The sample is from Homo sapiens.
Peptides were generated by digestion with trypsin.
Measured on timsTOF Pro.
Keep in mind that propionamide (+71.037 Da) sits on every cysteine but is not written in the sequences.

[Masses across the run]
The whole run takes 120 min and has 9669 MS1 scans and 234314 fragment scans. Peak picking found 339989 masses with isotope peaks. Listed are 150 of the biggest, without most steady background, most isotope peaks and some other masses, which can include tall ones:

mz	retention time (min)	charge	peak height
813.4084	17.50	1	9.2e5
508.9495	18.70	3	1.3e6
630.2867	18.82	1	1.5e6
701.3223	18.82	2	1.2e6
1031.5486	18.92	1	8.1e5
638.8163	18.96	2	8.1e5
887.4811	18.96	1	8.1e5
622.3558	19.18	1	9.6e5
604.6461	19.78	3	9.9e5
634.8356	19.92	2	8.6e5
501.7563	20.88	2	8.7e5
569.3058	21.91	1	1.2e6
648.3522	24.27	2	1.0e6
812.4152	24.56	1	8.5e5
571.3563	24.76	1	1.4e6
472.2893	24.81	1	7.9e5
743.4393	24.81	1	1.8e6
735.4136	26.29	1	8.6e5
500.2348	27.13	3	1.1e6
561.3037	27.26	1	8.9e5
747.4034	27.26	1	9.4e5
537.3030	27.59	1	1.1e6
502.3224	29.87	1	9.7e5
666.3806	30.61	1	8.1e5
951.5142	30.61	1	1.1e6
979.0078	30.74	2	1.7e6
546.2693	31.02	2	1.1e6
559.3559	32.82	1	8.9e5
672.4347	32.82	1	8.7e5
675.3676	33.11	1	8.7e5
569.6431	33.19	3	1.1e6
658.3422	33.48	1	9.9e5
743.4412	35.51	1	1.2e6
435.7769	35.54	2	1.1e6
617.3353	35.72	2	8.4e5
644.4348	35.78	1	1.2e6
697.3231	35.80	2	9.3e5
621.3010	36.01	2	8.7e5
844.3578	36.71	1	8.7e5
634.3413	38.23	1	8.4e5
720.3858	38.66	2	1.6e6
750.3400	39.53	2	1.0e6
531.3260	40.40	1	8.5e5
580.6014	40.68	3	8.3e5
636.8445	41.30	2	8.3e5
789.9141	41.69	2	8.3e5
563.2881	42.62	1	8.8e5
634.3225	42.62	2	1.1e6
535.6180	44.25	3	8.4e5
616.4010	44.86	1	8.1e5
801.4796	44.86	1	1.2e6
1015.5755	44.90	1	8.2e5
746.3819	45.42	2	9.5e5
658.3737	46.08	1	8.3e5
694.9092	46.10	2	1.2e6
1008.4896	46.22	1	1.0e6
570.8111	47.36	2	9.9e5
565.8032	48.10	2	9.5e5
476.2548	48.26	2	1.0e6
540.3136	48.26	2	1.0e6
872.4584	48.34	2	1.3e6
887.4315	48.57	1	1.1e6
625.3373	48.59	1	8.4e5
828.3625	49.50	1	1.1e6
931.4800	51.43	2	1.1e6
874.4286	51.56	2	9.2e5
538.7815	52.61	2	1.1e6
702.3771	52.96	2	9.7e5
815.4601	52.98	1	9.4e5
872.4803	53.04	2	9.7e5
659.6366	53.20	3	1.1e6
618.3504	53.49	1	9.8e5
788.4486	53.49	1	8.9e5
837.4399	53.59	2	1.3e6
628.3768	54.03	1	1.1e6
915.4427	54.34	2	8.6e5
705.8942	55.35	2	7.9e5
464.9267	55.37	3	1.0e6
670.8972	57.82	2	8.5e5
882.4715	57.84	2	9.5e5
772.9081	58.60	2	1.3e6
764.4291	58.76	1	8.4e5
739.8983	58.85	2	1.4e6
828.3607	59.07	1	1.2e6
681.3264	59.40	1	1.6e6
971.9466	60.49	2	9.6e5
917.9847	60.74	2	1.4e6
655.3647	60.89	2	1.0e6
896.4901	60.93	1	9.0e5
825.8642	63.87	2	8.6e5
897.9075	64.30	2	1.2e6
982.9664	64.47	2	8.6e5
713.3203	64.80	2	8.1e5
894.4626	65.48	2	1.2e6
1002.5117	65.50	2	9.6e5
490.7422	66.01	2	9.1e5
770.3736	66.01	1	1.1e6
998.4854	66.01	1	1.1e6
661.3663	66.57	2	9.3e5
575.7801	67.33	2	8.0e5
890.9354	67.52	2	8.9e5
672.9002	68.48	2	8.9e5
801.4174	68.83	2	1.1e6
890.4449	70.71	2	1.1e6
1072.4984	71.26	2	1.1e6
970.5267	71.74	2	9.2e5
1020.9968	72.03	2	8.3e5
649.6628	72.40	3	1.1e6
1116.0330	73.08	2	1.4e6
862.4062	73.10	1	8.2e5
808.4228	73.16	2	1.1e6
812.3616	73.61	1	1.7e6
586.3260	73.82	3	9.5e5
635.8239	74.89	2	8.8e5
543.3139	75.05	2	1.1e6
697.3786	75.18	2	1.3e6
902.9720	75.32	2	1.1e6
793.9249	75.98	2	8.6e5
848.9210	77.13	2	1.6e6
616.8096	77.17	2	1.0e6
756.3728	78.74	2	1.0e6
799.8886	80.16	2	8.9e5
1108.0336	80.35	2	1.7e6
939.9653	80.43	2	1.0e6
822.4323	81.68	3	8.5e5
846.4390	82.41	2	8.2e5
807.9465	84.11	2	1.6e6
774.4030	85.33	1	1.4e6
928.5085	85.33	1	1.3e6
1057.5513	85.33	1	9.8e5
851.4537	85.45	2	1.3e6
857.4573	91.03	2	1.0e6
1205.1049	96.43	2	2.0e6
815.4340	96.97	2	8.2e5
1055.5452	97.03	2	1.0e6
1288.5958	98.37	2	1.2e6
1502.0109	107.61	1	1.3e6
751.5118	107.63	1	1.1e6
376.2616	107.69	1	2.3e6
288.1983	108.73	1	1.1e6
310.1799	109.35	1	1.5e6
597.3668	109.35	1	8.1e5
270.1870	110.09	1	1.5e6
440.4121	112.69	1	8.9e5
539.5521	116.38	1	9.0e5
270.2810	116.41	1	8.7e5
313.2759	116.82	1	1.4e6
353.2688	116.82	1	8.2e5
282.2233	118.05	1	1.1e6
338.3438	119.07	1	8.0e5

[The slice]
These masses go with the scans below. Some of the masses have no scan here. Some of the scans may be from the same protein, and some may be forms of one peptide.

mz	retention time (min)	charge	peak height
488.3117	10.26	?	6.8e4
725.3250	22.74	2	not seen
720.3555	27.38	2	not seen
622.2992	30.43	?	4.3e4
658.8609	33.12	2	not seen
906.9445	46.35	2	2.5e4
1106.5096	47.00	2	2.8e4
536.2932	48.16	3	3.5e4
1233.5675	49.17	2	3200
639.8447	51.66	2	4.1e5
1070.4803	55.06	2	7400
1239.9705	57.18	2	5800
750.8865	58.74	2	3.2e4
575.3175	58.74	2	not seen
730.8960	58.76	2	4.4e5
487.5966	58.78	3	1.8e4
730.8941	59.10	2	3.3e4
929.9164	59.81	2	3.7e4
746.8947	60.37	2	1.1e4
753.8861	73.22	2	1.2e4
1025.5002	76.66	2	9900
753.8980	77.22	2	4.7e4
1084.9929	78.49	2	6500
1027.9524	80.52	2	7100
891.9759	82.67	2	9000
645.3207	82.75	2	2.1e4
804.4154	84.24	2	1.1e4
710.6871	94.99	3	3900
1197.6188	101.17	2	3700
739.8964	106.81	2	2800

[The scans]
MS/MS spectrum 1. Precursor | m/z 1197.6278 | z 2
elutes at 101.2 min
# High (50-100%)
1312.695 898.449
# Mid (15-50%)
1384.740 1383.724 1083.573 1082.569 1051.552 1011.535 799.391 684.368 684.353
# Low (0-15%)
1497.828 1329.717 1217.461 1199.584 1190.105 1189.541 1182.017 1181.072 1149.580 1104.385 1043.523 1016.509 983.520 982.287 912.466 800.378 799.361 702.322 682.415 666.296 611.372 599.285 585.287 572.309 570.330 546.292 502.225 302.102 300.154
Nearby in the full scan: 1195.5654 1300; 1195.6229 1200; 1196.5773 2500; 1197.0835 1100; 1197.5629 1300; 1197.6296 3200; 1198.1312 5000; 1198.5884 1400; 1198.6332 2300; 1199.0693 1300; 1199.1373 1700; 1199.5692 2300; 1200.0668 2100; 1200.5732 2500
Best match: DDAVALVDVIAPPDFVLDSPIGR
Assignment confidence: probable
Annotated peaks:
b3: 302.102
int PDFVL: 572.309
b6: 585.287
b7: 684.353
b8: 799.391
b9: 898.449
b10: 1011.535
b11: 1082.569
y12: 1312.695
y13: 1383.724
y13 isotope: 1384.740

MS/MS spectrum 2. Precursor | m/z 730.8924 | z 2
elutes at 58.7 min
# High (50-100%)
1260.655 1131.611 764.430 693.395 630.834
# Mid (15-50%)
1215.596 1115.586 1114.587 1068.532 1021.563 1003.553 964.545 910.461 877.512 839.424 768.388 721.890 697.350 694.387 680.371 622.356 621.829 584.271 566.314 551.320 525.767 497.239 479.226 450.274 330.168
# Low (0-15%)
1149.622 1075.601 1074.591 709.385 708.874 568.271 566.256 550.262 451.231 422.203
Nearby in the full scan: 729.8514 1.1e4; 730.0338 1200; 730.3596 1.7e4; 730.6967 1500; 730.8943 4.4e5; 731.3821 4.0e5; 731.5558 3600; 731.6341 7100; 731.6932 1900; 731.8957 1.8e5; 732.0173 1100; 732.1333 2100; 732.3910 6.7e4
Best match: no peptide assigned

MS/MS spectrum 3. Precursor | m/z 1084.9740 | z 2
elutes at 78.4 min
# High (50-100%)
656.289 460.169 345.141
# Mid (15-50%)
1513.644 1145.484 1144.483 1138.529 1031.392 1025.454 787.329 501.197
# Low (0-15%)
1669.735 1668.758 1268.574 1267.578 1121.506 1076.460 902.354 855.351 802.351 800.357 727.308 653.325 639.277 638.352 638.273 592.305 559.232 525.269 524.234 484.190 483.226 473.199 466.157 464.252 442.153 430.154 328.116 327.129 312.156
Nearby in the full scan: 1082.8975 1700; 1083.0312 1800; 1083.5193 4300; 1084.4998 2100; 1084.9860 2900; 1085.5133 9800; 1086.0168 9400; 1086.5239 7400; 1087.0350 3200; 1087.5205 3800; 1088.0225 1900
Best match: NEEGAPQEGILEDMPVDPDN
Assignment confidence: secure
Annotated peaks:
int PVD: 312.156
y3-18: 327.129
y3-17: 328.116
y3: 345.141
b4: 430.154
y4-18: 442.153
y4: 460.169
a5: 473.199
b5: 501.197
int PVDPD: 524.234
int PQEGI: 525.269
y5: 559.232
y6-18: 638.273
int PQEGIL: 638.352
y6: 656.289
y7: 787.329
b8: 855.351
y8: 902.354
b10: 1025.454
y9: 1031.392
precursor-17^2+: 1076.460
b11-17: 1121.506
b11: 1138.529
y10: 1144.483
y10 isotope: 1145.484
b12: 1267.578
b12 isotope: 1268.574
b14: 1513.644
y15: 1668.758

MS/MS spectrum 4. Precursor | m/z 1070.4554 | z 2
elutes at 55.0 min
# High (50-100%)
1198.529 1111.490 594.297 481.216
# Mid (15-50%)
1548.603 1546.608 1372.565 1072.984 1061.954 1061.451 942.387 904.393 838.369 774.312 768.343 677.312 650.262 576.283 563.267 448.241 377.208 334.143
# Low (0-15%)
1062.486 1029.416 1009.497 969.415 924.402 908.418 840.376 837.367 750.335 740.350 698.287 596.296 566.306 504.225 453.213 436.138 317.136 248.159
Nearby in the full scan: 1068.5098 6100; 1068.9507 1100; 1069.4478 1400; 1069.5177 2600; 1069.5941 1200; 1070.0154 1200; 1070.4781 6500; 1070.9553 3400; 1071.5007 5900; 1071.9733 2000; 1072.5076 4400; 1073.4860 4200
Best match: TTMFICCSPSSYNDAETK
Assignment confidence: secure
Annotated peaks:
y2: 248.159
b3: 334.143
y3: 377.208
y4: 448.241
b4: 481.216
y5: 563.267
a5: 566.306
b5-18: 576.283
b5: 594.297
y6: 677.312
a6: 740.350
b6-18: 750.335
b6: 768.343
y7: 840.376
b7: 942.387
y16^2+: 969.415
b8: 1029.416
precursor-18^2+: 1061.451
precursor-17^2+: 1061.954
y10: 1111.490
y11: 1198.529
y12: 1372.565
y13: 1546.608

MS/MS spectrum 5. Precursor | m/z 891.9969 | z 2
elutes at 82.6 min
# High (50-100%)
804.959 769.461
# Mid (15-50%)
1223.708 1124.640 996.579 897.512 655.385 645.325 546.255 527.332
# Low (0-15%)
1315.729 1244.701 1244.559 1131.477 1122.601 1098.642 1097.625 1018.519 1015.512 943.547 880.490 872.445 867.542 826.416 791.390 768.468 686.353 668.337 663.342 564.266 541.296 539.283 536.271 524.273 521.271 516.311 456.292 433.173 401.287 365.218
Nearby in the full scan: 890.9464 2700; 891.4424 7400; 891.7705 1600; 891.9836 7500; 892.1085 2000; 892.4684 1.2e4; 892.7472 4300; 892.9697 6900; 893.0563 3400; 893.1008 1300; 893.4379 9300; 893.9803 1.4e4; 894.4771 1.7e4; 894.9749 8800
Best match: SSPPVAFTEVLQAPAIR
Assignment confidence: secure
Annotated peaks:
int PPVA: 365.218
y4: 456.292
b6-18: 521.271
y5: 527.332
b6: 539.283
int PVAFTE: 645.325
y6: 655.385
b7-18: 668.337
b7: 686.353
y7: 768.468
y15^2+: 804.959
y8: 867.542
y9: 996.579
b10: 1015.512
y10: 1097.625
y11: 1244.701
y12: 1315.729

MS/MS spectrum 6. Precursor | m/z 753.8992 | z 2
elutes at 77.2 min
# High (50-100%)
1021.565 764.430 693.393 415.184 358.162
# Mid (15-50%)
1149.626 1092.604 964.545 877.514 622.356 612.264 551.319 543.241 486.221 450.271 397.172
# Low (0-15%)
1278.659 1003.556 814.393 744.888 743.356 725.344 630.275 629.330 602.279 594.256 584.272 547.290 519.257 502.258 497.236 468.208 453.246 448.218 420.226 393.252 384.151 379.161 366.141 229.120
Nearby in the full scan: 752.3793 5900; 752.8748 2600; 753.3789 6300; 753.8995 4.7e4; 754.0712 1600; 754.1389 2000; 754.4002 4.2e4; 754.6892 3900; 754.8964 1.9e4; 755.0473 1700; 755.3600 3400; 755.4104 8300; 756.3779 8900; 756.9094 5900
Best match: (fo)-TVEGAGSIAAATGFVK
Assignment confidence: probable
Annotated peaks:
b2: 229.120
b3: 358.162
y3: 393.252
b4-18: 397.172
b4: 415.184
y4: 450.271
b5-18: 468.208
b5: 486.221
b6: 543.241
y5: 551.319
a7: 602.279
b7-18: 612.264
y6: 622.356
b7: 630.275
y7: 693.393
b8-18: 725.344
b8: 743.356
precursor-18^2+: 744.888
y8: 764.430
b9: 814.393
y9: 877.514
y10: 964.545
y11-18: 1003.556
y11: 1021.565
y12: 1092.604
y13: 1149.626
y14: 1278.659

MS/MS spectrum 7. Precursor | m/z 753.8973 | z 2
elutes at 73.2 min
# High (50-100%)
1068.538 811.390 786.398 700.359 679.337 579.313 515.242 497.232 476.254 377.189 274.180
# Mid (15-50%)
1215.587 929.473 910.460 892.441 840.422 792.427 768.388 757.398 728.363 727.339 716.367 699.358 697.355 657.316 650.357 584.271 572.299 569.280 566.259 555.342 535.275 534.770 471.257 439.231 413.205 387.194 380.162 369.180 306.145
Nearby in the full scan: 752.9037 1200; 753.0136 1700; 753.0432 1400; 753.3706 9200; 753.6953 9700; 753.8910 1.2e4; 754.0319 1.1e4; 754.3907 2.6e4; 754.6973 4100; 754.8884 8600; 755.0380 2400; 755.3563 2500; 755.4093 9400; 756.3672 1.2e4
Best match: TVEGAGSIAAATGFVK(fo)
Assignment confidence: uncertain
Annotated peaks:
y2: 274.180
int TGF: 306.145
b4-18: 369.180
b4: 387.194
b6-18: 497.232
b6: 515.242
y5: 579.313
b7-18: 584.271
y6: 650.357
b8-18: 697.355
b9-18: 768.388
b9: 786.398
y8: 792.427
b11-18: 910.460
b13-18: 1068.538
b14-18: 1215.587

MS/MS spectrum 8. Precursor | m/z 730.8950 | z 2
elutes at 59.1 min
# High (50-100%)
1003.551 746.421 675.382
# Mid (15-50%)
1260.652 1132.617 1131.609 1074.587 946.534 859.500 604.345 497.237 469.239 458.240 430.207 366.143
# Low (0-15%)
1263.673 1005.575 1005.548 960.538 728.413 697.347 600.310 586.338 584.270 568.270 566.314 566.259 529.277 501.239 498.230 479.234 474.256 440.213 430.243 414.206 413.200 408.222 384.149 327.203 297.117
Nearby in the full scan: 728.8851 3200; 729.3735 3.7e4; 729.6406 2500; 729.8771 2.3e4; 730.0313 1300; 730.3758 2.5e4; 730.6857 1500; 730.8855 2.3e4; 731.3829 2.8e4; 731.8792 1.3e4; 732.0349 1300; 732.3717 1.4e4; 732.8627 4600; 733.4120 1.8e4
Best match: TVEGAGSIAAAT(-h2o)GFVK
Assignment confidence: probable
Annotated peaks:
int IAAA: 327.203
b5-18: 440.213
b6-18: 497.237
y13^2+: 566.314
b7-18: 584.270
y6-18: 586.338
y6: 604.345
y7: 675.382
b8-18: 697.347
y8-18: 728.413
y8: 746.421
y9: 859.500
y10: 946.534
y11: 1003.551
y12: 1074.587
y13: 1131.609
y14: 1260.652

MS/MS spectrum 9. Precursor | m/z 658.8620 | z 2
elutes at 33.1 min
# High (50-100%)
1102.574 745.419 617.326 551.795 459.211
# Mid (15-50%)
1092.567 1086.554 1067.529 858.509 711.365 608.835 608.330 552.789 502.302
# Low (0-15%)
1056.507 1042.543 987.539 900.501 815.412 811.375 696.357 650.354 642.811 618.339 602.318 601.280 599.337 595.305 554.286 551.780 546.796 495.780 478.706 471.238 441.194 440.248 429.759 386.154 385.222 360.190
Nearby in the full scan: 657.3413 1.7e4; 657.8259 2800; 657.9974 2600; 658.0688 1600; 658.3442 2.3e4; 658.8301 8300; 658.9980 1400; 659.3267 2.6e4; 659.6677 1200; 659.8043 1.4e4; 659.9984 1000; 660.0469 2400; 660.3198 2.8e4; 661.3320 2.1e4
Best match: TIDELKDLNQK
Assignment confidence: secure
Annotated peaks:
y7^2+: 429.759
b4-18: 441.194
b4: 459.211
y4: 502.302
y9^2+: 551.795
b5-18: 554.286
y10-18^2+: 599.337
y10^2+: 608.330
y10^2+ isotope: 608.835
y5: 617.326
precursor-17^2+: 650.354
y6: 745.419
b7: 815.412
y7: 858.509
y8: 987.539
b9: 1042.543
y9: 1102.574

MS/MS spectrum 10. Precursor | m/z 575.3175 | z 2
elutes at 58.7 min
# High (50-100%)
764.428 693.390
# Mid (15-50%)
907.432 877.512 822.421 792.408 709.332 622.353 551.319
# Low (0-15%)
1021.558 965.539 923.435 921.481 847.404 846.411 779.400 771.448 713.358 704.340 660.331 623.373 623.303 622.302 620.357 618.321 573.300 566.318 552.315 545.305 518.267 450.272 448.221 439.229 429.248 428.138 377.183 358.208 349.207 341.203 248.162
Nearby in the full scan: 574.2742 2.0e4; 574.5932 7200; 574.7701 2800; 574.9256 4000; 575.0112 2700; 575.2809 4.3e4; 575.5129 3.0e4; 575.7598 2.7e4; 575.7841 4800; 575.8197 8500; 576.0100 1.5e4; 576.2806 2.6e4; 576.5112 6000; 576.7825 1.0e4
Compared with scan 6, this peptide measures about 357.16 Da lighter. Recurring here: that scan's y4, y5, y6, y7, y8, y9 and y11.
Best match: GAGSIAAATGFVK
Assignment confidence: secure
Annotated peaks:
int ATGF: 377.183
b6-18: 439.229
y4: 450.272
y5: 551.319
y6: 622.353
y7: 693.390
y8: 764.428
y9: 877.512
y11: 1021.558

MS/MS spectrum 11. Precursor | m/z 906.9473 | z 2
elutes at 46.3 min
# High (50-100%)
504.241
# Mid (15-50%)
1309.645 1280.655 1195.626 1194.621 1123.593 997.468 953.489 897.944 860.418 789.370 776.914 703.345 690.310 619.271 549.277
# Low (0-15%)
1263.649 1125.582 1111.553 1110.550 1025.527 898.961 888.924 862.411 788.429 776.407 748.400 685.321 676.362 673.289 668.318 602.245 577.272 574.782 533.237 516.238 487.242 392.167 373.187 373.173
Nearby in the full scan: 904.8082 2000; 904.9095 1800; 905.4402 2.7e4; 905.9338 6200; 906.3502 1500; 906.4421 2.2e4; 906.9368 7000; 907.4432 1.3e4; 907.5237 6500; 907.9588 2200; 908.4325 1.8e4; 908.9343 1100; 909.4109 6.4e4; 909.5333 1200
Best match: unknown

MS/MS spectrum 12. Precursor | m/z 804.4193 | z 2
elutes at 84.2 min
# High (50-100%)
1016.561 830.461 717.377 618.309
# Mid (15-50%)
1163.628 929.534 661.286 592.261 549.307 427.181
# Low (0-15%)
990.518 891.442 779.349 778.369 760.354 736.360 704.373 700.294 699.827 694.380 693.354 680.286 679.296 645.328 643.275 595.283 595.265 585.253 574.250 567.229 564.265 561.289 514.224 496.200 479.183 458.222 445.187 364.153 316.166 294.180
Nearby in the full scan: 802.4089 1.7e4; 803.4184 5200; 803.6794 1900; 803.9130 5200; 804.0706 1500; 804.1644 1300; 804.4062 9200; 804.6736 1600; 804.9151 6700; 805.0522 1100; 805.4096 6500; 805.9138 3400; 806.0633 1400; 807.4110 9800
Best match: DLSEFSVIVGN(deam)GEIK
Assignment confidence: probable
Annotated peaks:
int SEF: 364.153
b4-18: 427.181
b4: 445.187
y5: 561.289
a5: 564.265
b5-18: 574.250
b5: 592.261
y6: 618.309
b6-18: 661.286
b6: 679.296
y7: 717.377
b7-18: 760.354
b7: 778.369
y8: 830.461
b8: 891.442
y9: 929.534
b9: 990.518
y10: 1016.561
y11: 1163.628

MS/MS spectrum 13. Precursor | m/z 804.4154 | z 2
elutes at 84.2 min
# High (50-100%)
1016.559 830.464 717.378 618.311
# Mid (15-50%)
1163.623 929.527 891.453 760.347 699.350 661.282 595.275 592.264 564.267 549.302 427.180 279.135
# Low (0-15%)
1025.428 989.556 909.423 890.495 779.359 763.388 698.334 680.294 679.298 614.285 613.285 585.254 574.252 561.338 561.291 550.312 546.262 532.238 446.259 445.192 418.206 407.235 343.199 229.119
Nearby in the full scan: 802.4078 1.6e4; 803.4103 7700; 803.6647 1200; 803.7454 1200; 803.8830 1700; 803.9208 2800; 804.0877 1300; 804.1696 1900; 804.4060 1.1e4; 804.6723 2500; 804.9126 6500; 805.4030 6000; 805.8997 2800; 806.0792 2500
The same precursor as scan 12 and at about the same time. Shared peaks include that scan's b8, y5, y6, y7, y8, y9, y10 and y11.
Best match: DLSEFSVIVGN(deam)GEIK
Assignment confidence: secure
Annotated peaks:
b2: 229.119
b4-18: 427.180
b4: 445.192
y4: 446.259
y5: 561.291
a5: 564.267
b5-18: 574.252
b5: 592.264
y6: 618.311
b6-18: 661.282
b6: 679.298
y7: 717.378
b7-18: 760.347
y8: 830.464
b8: 891.453
y9: 929.527
y10: 1016.559
y11: 1163.623

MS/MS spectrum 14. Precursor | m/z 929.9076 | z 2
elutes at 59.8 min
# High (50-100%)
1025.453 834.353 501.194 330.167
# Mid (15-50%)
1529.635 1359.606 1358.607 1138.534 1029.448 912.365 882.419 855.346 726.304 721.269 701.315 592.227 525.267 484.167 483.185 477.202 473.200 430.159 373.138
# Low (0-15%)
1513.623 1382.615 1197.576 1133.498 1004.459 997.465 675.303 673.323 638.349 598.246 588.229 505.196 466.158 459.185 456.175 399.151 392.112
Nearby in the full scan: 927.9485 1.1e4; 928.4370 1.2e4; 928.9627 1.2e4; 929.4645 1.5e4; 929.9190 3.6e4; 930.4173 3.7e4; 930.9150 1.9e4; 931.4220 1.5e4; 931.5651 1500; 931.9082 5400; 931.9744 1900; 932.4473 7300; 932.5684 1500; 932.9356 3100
Against scan 3, this peptide measures about 310.13 Da lighter. The peaks in common include scan 3's b4, b5, b8, b10 and b11. Shifted by that mass: scan 3's y7 to 477.202 (y4 here), y8 to 592.227 (y5 here), y9 to 721.269 (y6 here), y10 to 834.353 (y7 here), y15 to 1358.607 (y12 here).
Best match: NEEGAPQEGILEDM(ox)PVD
Assignment confidence: secure
Annotated peaks:
y3: 330.167
b3: 373.138
int EDM(ox): 392.112
b4: 430.159
y4-18: 459.185
a5: 473.200
y4: 477.202
b5-18: 483.185
b5-17: 484.167
b5: 501.194
int LEDM(ox): 505.196
int PQEGI: 525.267
y5: 592.227
b6: 598.246
int PQEGIL: 638.349
y6: 721.269
b7: 726.304
y7: 834.353
b8: 855.346
b9: 912.365
y9: 1004.459
b10: 1025.453
y10: 1133.498
b11: 1138.534
y12: 1358.607
y12 isotope: 1359.606
b13: 1382.615
b14: 1529.635

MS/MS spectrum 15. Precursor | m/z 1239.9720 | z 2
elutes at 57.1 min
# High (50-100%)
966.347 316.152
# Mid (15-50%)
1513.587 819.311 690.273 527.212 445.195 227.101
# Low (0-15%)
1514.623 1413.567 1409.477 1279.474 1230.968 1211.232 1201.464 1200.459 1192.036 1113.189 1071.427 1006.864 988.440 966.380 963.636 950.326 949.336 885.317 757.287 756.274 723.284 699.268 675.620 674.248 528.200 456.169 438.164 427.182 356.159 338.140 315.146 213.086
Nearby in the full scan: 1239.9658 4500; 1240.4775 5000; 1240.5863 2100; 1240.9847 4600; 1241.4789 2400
Best match: PDNEAYEM(ox)PSEEGYQDYEPEA
Assignment confidence: secure
Annotated peaks:
b2: 213.086
int EP: 227.101
y3: 316.152
y4-18: 427.182
b4-18: 438.164
y4: 445.195
b4: 456.169
b5: 527.212
b6: 690.273
y6: 723.284
b7: 819.311
b8-17: 949.336
b8: 966.347
y9: 1071.427
y10: 1200.459
y10 isotope: 1201.464
precursor-18^2+: 1230.968
b11: 1279.474
y13: 1513.587

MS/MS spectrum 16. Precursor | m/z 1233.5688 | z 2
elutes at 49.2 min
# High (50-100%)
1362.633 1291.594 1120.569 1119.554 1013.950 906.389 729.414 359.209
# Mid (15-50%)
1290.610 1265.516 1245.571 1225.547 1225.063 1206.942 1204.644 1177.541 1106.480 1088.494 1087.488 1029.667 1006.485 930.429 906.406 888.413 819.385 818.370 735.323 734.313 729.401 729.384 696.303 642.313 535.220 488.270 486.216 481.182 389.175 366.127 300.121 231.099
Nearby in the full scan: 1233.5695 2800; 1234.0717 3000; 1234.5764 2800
Best match: ESETSVTTAQAAGDPEYLEQPSR
Assignment confidence: uncertain
Annotated peaks:
y3: 359.209
y6: 729.384
b7: 734.313
b9: 906.406
b11-18: 1087.488
b11-17: 1088.494
precursor-17^2+: 1225.063
y11: 1290.610

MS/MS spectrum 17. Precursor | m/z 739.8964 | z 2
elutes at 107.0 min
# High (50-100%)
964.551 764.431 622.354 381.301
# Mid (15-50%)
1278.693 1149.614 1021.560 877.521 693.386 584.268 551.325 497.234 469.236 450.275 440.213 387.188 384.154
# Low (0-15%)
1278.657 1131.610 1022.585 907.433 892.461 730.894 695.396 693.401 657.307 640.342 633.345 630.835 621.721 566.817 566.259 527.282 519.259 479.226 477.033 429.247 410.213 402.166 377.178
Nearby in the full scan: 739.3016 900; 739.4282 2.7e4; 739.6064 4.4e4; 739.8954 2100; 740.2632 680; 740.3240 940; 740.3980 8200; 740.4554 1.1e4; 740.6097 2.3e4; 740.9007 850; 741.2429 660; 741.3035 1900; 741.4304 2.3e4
Against scan 8, this peptide measures about 18.00 Da heavier. Moved by the same mass: scan 8's y6 to 622.354, y7 to 693.386, y8 to 764.431, y9 to 877.521, y10 to 964.551.
Best match: TVEGAGSIAAATGFVK
Assignment confidence: secure
Annotated peaks:
b4: 387.188
b5-18: 440.213
y4: 450.275
b6-18: 497.234
y5: 551.325
b7-18: 584.268
y6: 622.354
y14-18^2+: 630.835
y7: 693.386
precursor-18^2+: 730.894
y8: 764.431
y9: 877.521
y10: 964.551
y11: 1021.560
y13-18: 1131.610
y13: 1149.614
y14: 1278.657

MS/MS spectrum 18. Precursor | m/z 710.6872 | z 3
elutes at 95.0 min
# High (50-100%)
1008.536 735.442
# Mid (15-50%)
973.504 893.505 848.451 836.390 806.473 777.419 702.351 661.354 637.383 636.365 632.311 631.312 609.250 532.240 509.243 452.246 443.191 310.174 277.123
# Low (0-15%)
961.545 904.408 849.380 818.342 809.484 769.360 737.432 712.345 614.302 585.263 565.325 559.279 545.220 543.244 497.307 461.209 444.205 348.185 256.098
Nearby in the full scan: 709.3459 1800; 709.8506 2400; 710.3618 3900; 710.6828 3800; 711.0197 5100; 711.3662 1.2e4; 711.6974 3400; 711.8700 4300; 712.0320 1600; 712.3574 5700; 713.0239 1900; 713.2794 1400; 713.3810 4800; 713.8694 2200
Best match: FEVSSVADCLDSAVALAAYK
Assignment confidence: probable
Annotated peaks:
b2: 277.123
y2: 310.174
a3: 348.185
y4: 452.246
b5-18: 532.240
y5: 565.325
b6-18: 631.312
y6: 636.365
b7-18: 702.351
y7: 735.442
y8: 806.473
y9: 893.505
y10: 1008.536

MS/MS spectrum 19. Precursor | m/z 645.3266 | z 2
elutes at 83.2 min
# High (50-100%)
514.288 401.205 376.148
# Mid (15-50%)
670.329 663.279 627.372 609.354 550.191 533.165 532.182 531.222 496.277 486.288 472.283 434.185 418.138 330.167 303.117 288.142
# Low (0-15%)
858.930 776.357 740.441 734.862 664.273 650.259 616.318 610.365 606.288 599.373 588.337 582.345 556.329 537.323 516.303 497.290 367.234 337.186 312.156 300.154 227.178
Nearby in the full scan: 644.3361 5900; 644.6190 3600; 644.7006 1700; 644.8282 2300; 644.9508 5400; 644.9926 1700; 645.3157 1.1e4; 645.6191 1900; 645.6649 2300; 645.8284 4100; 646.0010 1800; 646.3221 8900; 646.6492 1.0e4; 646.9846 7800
Best match: TDLALILCAGDN
Assignment confidence: secure
Annotated peaks:
int LI: 227.178
int DLA: 300.154
b3-18: 312.156
b3: 330.167
y4: 376.148
b4: 401.205
int CAGD: 418.138
b5-18: 496.277
b5: 514.288
y5-18: 532.182
y5-17: 533.165
y5: 550.191
b6: 627.372
y6: 663.279
y7: 776.357

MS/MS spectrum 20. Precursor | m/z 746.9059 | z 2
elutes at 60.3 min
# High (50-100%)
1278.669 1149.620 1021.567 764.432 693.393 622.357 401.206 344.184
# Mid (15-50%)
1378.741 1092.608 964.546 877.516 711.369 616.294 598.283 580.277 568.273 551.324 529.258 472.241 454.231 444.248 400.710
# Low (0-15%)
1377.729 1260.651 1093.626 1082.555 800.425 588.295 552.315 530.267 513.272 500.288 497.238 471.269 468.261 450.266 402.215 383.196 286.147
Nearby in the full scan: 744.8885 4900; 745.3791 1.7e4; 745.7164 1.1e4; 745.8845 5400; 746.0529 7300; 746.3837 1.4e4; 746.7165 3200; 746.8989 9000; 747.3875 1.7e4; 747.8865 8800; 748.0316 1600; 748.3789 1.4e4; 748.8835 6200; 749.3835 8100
Best match: unknown

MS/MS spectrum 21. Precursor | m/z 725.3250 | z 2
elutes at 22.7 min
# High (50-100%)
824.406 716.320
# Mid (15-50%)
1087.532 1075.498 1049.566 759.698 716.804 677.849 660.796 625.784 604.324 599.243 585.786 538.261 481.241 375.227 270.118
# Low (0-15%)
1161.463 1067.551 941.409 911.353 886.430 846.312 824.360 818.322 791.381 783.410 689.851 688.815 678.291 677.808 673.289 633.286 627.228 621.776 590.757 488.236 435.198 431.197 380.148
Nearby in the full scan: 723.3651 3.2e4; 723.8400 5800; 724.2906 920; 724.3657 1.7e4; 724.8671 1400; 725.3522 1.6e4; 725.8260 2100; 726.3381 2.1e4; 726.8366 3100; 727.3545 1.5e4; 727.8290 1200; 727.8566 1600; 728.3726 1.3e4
Best match: EACGGHGYLAMNR
Assignment confidence: secure
Annotated peaks:
y8^2+: 481.241
y10^2+: 538.261
y5: 604.324
y12^2+: 660.796
precursor-18^2+: 716.320
precursor-17^2+: 716.804
a8: 818.322
y7: 824.406
b8: 846.312
b9-18: 941.409
y10: 1075.498
b11: 1161.463

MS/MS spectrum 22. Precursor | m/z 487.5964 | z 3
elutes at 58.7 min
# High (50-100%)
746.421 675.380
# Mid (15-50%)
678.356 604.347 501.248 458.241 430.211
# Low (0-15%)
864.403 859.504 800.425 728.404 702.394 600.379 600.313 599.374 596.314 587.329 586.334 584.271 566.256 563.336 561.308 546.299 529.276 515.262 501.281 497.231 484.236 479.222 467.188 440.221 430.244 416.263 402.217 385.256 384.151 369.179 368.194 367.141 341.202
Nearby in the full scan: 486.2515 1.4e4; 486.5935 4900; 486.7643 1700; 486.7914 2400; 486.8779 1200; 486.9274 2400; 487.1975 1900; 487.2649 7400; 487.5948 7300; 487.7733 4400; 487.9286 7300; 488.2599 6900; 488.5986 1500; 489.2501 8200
Best match: TVEGAGSIAAAT(-h2o)GFVK
Assignment confidence: outside chance
Annotated peaks:
b4-18: 369.179
b5-18: 440.221
b6-18: 497.231
b7-18: 584.271
y6-18: 586.334
y6-17: 587.329
y6: 604.347
y7: 675.380
y8-18: 728.404
y8: 746.421
y9: 859.504

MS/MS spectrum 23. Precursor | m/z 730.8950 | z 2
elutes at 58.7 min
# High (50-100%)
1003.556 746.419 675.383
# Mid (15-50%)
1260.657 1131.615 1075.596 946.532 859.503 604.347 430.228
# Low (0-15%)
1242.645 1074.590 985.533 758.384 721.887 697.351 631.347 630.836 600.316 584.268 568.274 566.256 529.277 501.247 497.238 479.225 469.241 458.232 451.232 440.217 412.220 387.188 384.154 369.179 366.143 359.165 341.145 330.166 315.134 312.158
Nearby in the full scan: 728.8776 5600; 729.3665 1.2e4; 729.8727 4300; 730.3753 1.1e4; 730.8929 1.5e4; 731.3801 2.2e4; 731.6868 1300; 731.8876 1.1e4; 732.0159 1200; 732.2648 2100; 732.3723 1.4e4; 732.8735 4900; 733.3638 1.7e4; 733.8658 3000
The same precursor as scan 8 and at about the same time. The peaks in common include scan 8's y7, y8, y9, y10, y11, y12, y13 and y14.
Best match: TVEGAGSIAAAT(-h2o)GFVK
Assignment confidence: probable
Annotated peaks:
b3-18: 312.158
b3: 330.166
b4-18: 369.179
b4: 387.188
b5-18: 440.217
b6-18: 497.238
b7-18: 584.268
y6: 604.347
y14^2+: 630.836
y7: 675.383
b8-18: 697.351
precursor-18^2+: 721.887
y8: 746.419
y9: 859.503
y10: 946.532
y11-18: 985.533
y11: 1003.556
y12: 1074.590
y12 isotope: 1075.596
y13: 1131.615
y14-18: 1242.645
y14: 1260.657

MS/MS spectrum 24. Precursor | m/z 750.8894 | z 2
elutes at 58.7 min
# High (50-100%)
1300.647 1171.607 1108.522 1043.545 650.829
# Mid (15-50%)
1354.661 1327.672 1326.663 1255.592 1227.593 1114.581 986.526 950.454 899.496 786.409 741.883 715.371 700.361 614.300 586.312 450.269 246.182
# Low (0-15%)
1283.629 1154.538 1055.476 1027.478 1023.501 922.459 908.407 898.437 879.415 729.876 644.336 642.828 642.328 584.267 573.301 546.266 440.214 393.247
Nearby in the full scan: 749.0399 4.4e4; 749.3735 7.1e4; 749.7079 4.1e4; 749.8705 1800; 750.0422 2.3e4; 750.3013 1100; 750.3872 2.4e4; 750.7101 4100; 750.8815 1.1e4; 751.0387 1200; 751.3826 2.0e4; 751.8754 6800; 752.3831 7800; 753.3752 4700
Best match: unidentified

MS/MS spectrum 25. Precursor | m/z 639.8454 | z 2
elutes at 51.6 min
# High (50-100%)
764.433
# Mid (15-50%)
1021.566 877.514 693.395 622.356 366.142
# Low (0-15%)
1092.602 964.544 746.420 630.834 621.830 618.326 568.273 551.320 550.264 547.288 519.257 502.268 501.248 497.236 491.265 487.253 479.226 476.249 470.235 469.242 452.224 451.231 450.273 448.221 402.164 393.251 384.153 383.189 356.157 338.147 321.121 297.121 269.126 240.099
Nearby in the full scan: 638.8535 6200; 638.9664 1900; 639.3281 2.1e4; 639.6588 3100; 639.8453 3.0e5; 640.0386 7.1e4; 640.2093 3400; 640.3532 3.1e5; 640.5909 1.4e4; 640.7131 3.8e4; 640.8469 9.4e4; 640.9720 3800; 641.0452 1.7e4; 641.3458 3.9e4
Against scan 10, this peptide measures about 129.06 Da heavier. Shared peaks include that scan's y4, y5, y6, y7, y8, y9 and y11.
Best match: EGAGSIAAATGFVK
Assignment confidence: secure
Annotated peaks:
b3-18: 240.099
b4-18: 297.121
b5-18: 384.153
y3: 393.251
b5: 402.164
y4: 450.273
b6-18: 497.236
y5: 551.320
b7-18: 568.273
y6: 622.356
precursor-18^2+: 630.834
y7: 693.395
y8-18: 746.420
y8: 764.433
y9: 877.514
y10: 964.544
y11: 1021.566
y12: 1092.602

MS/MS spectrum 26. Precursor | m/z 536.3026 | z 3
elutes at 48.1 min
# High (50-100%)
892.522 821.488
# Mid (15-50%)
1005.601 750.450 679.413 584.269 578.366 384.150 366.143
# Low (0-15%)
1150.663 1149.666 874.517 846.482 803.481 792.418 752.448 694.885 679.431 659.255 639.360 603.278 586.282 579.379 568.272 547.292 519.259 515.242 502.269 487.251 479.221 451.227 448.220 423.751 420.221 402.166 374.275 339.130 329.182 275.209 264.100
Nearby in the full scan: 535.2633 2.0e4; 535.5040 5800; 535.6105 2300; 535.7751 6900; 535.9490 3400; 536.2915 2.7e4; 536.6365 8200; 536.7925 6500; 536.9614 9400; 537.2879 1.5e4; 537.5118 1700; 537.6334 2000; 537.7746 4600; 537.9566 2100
Compared with scan 17, this peptide measures about 128.11 Da heavier. Shifted by that mass: that scan's y6 to 750.450 (y7 here), y7 to 821.488 (y8 here), y8 to 892.522 (y9 here), y11 to 1149.666 (y12 here).
Best match: TVEGAGSIAAATGFVKK
Assignment confidence: secure
Annotated peaks:
y2: 275.209
int AGSI: 329.182
y3: 374.275
a6: 487.251
b6: 515.242
y5: 578.366
b7-18: 584.269
y14^2+: 639.360
y6: 679.413
y15-18^2+: 694.885
y7: 750.450
y8-18: 803.481
y8: 821.488
y9-18: 874.517
y9: 892.522
y10: 1005.601
y12: 1149.666

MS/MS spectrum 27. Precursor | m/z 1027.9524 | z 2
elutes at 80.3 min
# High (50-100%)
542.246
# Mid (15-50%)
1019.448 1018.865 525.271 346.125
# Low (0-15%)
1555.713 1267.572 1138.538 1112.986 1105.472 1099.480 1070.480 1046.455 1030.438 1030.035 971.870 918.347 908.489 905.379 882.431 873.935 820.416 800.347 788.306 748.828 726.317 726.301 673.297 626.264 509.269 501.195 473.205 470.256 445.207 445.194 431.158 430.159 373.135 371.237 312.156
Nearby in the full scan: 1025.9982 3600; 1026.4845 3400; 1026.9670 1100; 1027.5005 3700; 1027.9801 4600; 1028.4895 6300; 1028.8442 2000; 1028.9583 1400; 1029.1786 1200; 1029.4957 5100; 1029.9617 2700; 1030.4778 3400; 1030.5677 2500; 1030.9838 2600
Compared with scan 3, the neutral mass is about 114.04 Da lighter. The peaks in common include scan 3's b4, b5, b11 and b12. Shifted by that mass: scan 3's y4 to 346.125 (y3 here), y5 to 445.194 (y4 here), y6 to 542.246 (y5 here), y7 to 673.297 (y6 here), y8 to 788.306 (y7 here).
Best match: NEEGAPQEGILEDMPVDPD
Assignment confidence: secure
Annotated peaks:
int PVD: 312.156
y3: 346.125
b3: 373.135
b4: 430.159
y4: 445.194
b5: 501.195
int PQEGI: 525.271
y5: 542.246
y6: 673.297
b7: 726.301
y7: 788.306
precursor-17^2+: 1019.448
y9: 1030.438
b11: 1138.538
b12: 1267.572

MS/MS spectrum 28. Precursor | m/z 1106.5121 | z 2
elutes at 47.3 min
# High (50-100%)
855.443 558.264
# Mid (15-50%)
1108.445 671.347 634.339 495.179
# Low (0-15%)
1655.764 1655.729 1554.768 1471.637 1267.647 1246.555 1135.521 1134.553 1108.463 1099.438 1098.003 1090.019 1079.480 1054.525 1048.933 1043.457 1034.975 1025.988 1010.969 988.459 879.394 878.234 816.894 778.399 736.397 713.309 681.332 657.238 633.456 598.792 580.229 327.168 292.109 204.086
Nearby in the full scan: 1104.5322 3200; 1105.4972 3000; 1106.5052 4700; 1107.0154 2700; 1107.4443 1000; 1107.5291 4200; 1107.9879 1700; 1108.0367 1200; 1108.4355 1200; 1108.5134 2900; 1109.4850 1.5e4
Best match: TPQQEETTYYQTALPGNDR
Assignment confidence: probable
Annotated peaks:
b3: 327.168
y5: 558.264
y6: 671.347
b6: 713.309
y15^2+: 879.394
precursor-17^2+: 1098.003
y10: 1134.553

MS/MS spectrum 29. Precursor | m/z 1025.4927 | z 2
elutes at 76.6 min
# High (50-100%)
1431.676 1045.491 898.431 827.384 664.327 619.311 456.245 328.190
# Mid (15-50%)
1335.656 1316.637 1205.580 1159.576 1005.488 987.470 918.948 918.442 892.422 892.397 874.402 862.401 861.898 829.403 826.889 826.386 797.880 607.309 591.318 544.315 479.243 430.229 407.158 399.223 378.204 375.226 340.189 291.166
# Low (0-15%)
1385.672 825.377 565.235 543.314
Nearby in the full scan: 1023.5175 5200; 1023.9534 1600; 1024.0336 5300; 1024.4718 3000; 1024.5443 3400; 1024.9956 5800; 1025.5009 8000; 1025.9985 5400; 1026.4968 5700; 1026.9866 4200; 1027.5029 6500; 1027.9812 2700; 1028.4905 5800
Best match: DVLAGYN(deam)GTIFAYGQTSSGK
Assignment confidence: secure
Annotated peaks:
y3: 291.166
b3: 328.190
y4: 378.204
b4: 399.223
int AGYN(deam): 407.158
b5: 456.245
y5: 479.243
y6: 607.309
b6: 619.311
y7: 664.327
y15^2+: 797.880
y16^2+: 826.386
y16^2+ isotope: 826.889
y8: 827.384
y17^2+: 861.898
y17^2+ isotope: 862.401
b9-18: 874.402
b9: 892.397
y9: 898.431
y18^2+: 918.442
y18^2+ isotope: 918.948
b10-18: 987.470
b10: 1005.488
y10: 1045.491
b12-18: 1205.580
y13: 1316.637
y14: 1431.676

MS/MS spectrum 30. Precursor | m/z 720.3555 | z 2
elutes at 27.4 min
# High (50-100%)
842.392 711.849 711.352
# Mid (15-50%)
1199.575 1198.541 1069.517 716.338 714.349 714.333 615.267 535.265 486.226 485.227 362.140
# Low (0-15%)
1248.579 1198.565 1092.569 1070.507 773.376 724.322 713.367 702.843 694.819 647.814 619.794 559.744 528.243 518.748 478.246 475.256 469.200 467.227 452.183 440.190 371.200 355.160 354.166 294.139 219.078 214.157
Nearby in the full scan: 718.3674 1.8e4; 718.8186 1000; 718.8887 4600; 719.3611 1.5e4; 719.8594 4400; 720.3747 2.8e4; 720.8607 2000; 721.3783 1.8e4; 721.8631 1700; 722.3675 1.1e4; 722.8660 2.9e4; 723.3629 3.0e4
Best match: QLENLQVECHR
Assignment confidence: secure
Annotated peaks:
a2: 214.157
b3-17: 354.166
b4-18: 467.227
y3-17: 469.200
y7^2+: 478.246
y3: 486.226
y8^2+: 535.265
y4: 615.267
y10-17^2+: 647.814
precursor-18^2+: 711.352
precursor-17^2+: 711.849
y5: 714.333
y6: 842.392
y8: 1069.517
y9: 1198.565
b10-17: 1248.579

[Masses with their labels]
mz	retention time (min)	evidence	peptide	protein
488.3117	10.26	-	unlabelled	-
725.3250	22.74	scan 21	EACGGHGYLAMNR	ACOX3
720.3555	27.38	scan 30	QLENLQVECHR	KIF5A
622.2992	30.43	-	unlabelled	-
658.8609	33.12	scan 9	TIDELKDLNQK	KIF5A
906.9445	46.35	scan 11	unlabelled	-
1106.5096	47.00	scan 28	TPQQEETTYYQTALPGNDR	USP25
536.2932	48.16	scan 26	TVEGAGSIAAATGFVKK	SNCA
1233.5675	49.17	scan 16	ESETSVTTAQAAGDPEYLEQPSR (uncertain)	USP25, if the peptide is right
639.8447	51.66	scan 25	EGAGSIAAATGFVK	SNCA
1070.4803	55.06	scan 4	TTMFICCSPSSYNDAETK	KIF5A
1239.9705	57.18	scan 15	PDNEAYEM(ox)PSEEGYQDYEPEA	SNCA
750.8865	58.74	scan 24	unlabelled	-
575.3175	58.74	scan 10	GAGSIAAATGFVK	SNCA
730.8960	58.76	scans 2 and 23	TVEGAGSIAAAT(-h2o)GFVK	SNCA
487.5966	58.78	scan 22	TVEGAGSIAAAT(-h2o)GFVK (only a guess)	SNCA, if the peptide is right
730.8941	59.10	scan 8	TVEGAGSIAAAT(-h2o)GFVK	SNCA
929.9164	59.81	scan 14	NEEGAPQEGILEDM(ox)PVD	SNCA
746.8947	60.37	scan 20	unlabelled	-
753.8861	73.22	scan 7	TVEGAGSIAAATGFVK(fo) (only a guess)	SNCA, if the peptide is right
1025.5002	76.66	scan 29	DVLAGYN(deam)GTIFAYGQTSSGK	KIF5A
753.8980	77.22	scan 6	(fo)-TVEGAGSIAAATGFVK	SNCA
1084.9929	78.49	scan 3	NEEGAPQEGILEDMPVDPDN	SNCA
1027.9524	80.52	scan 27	NEEGAPQEGILEDMPVDPD	SNCA
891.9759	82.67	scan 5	SSPPVAFTEVLQAPAIR	PPP1R3F
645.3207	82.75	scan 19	TDLALILCAGDN	CALB1
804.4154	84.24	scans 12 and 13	DLSEFSVIVGN(deam)GEIK	KIF5A
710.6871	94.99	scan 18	FEVSSVADCLDSAVALAAYK	ACOX3
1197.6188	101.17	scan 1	DDAVALVDVIAPPDFVLDSPIGR	ACOX3
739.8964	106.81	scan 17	TVEGAGSIAAATGFVK	SNCA

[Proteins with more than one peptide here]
- Scans 1, 18 and 21: 3 peptides of Peroxisomal acyl-coenzyme A oxidase 3 (ACOX3, O15254). These scans cover residues 424-436, 500-519 and 635-657 of its 700 residues.
- Scans 3, 6, 8, 10, 14, 15, 17, 23, 25, 26 and 27: 8 peptides of Alpha-synuclein (SNCA, P37840). These scans cover residues 81-97 and 103-140 of its 140 residues. Scans 7 and 22 may belong here too.
- Scans 4, 9, 12, 13, 29 and 30: 5 peptides of Kinesin heavy chain isoform 5A (KIF5A, Q12840). These scans cover residues 73-92, 298-315, 557-571, 607-617 and 727-737 of its 1032 residues.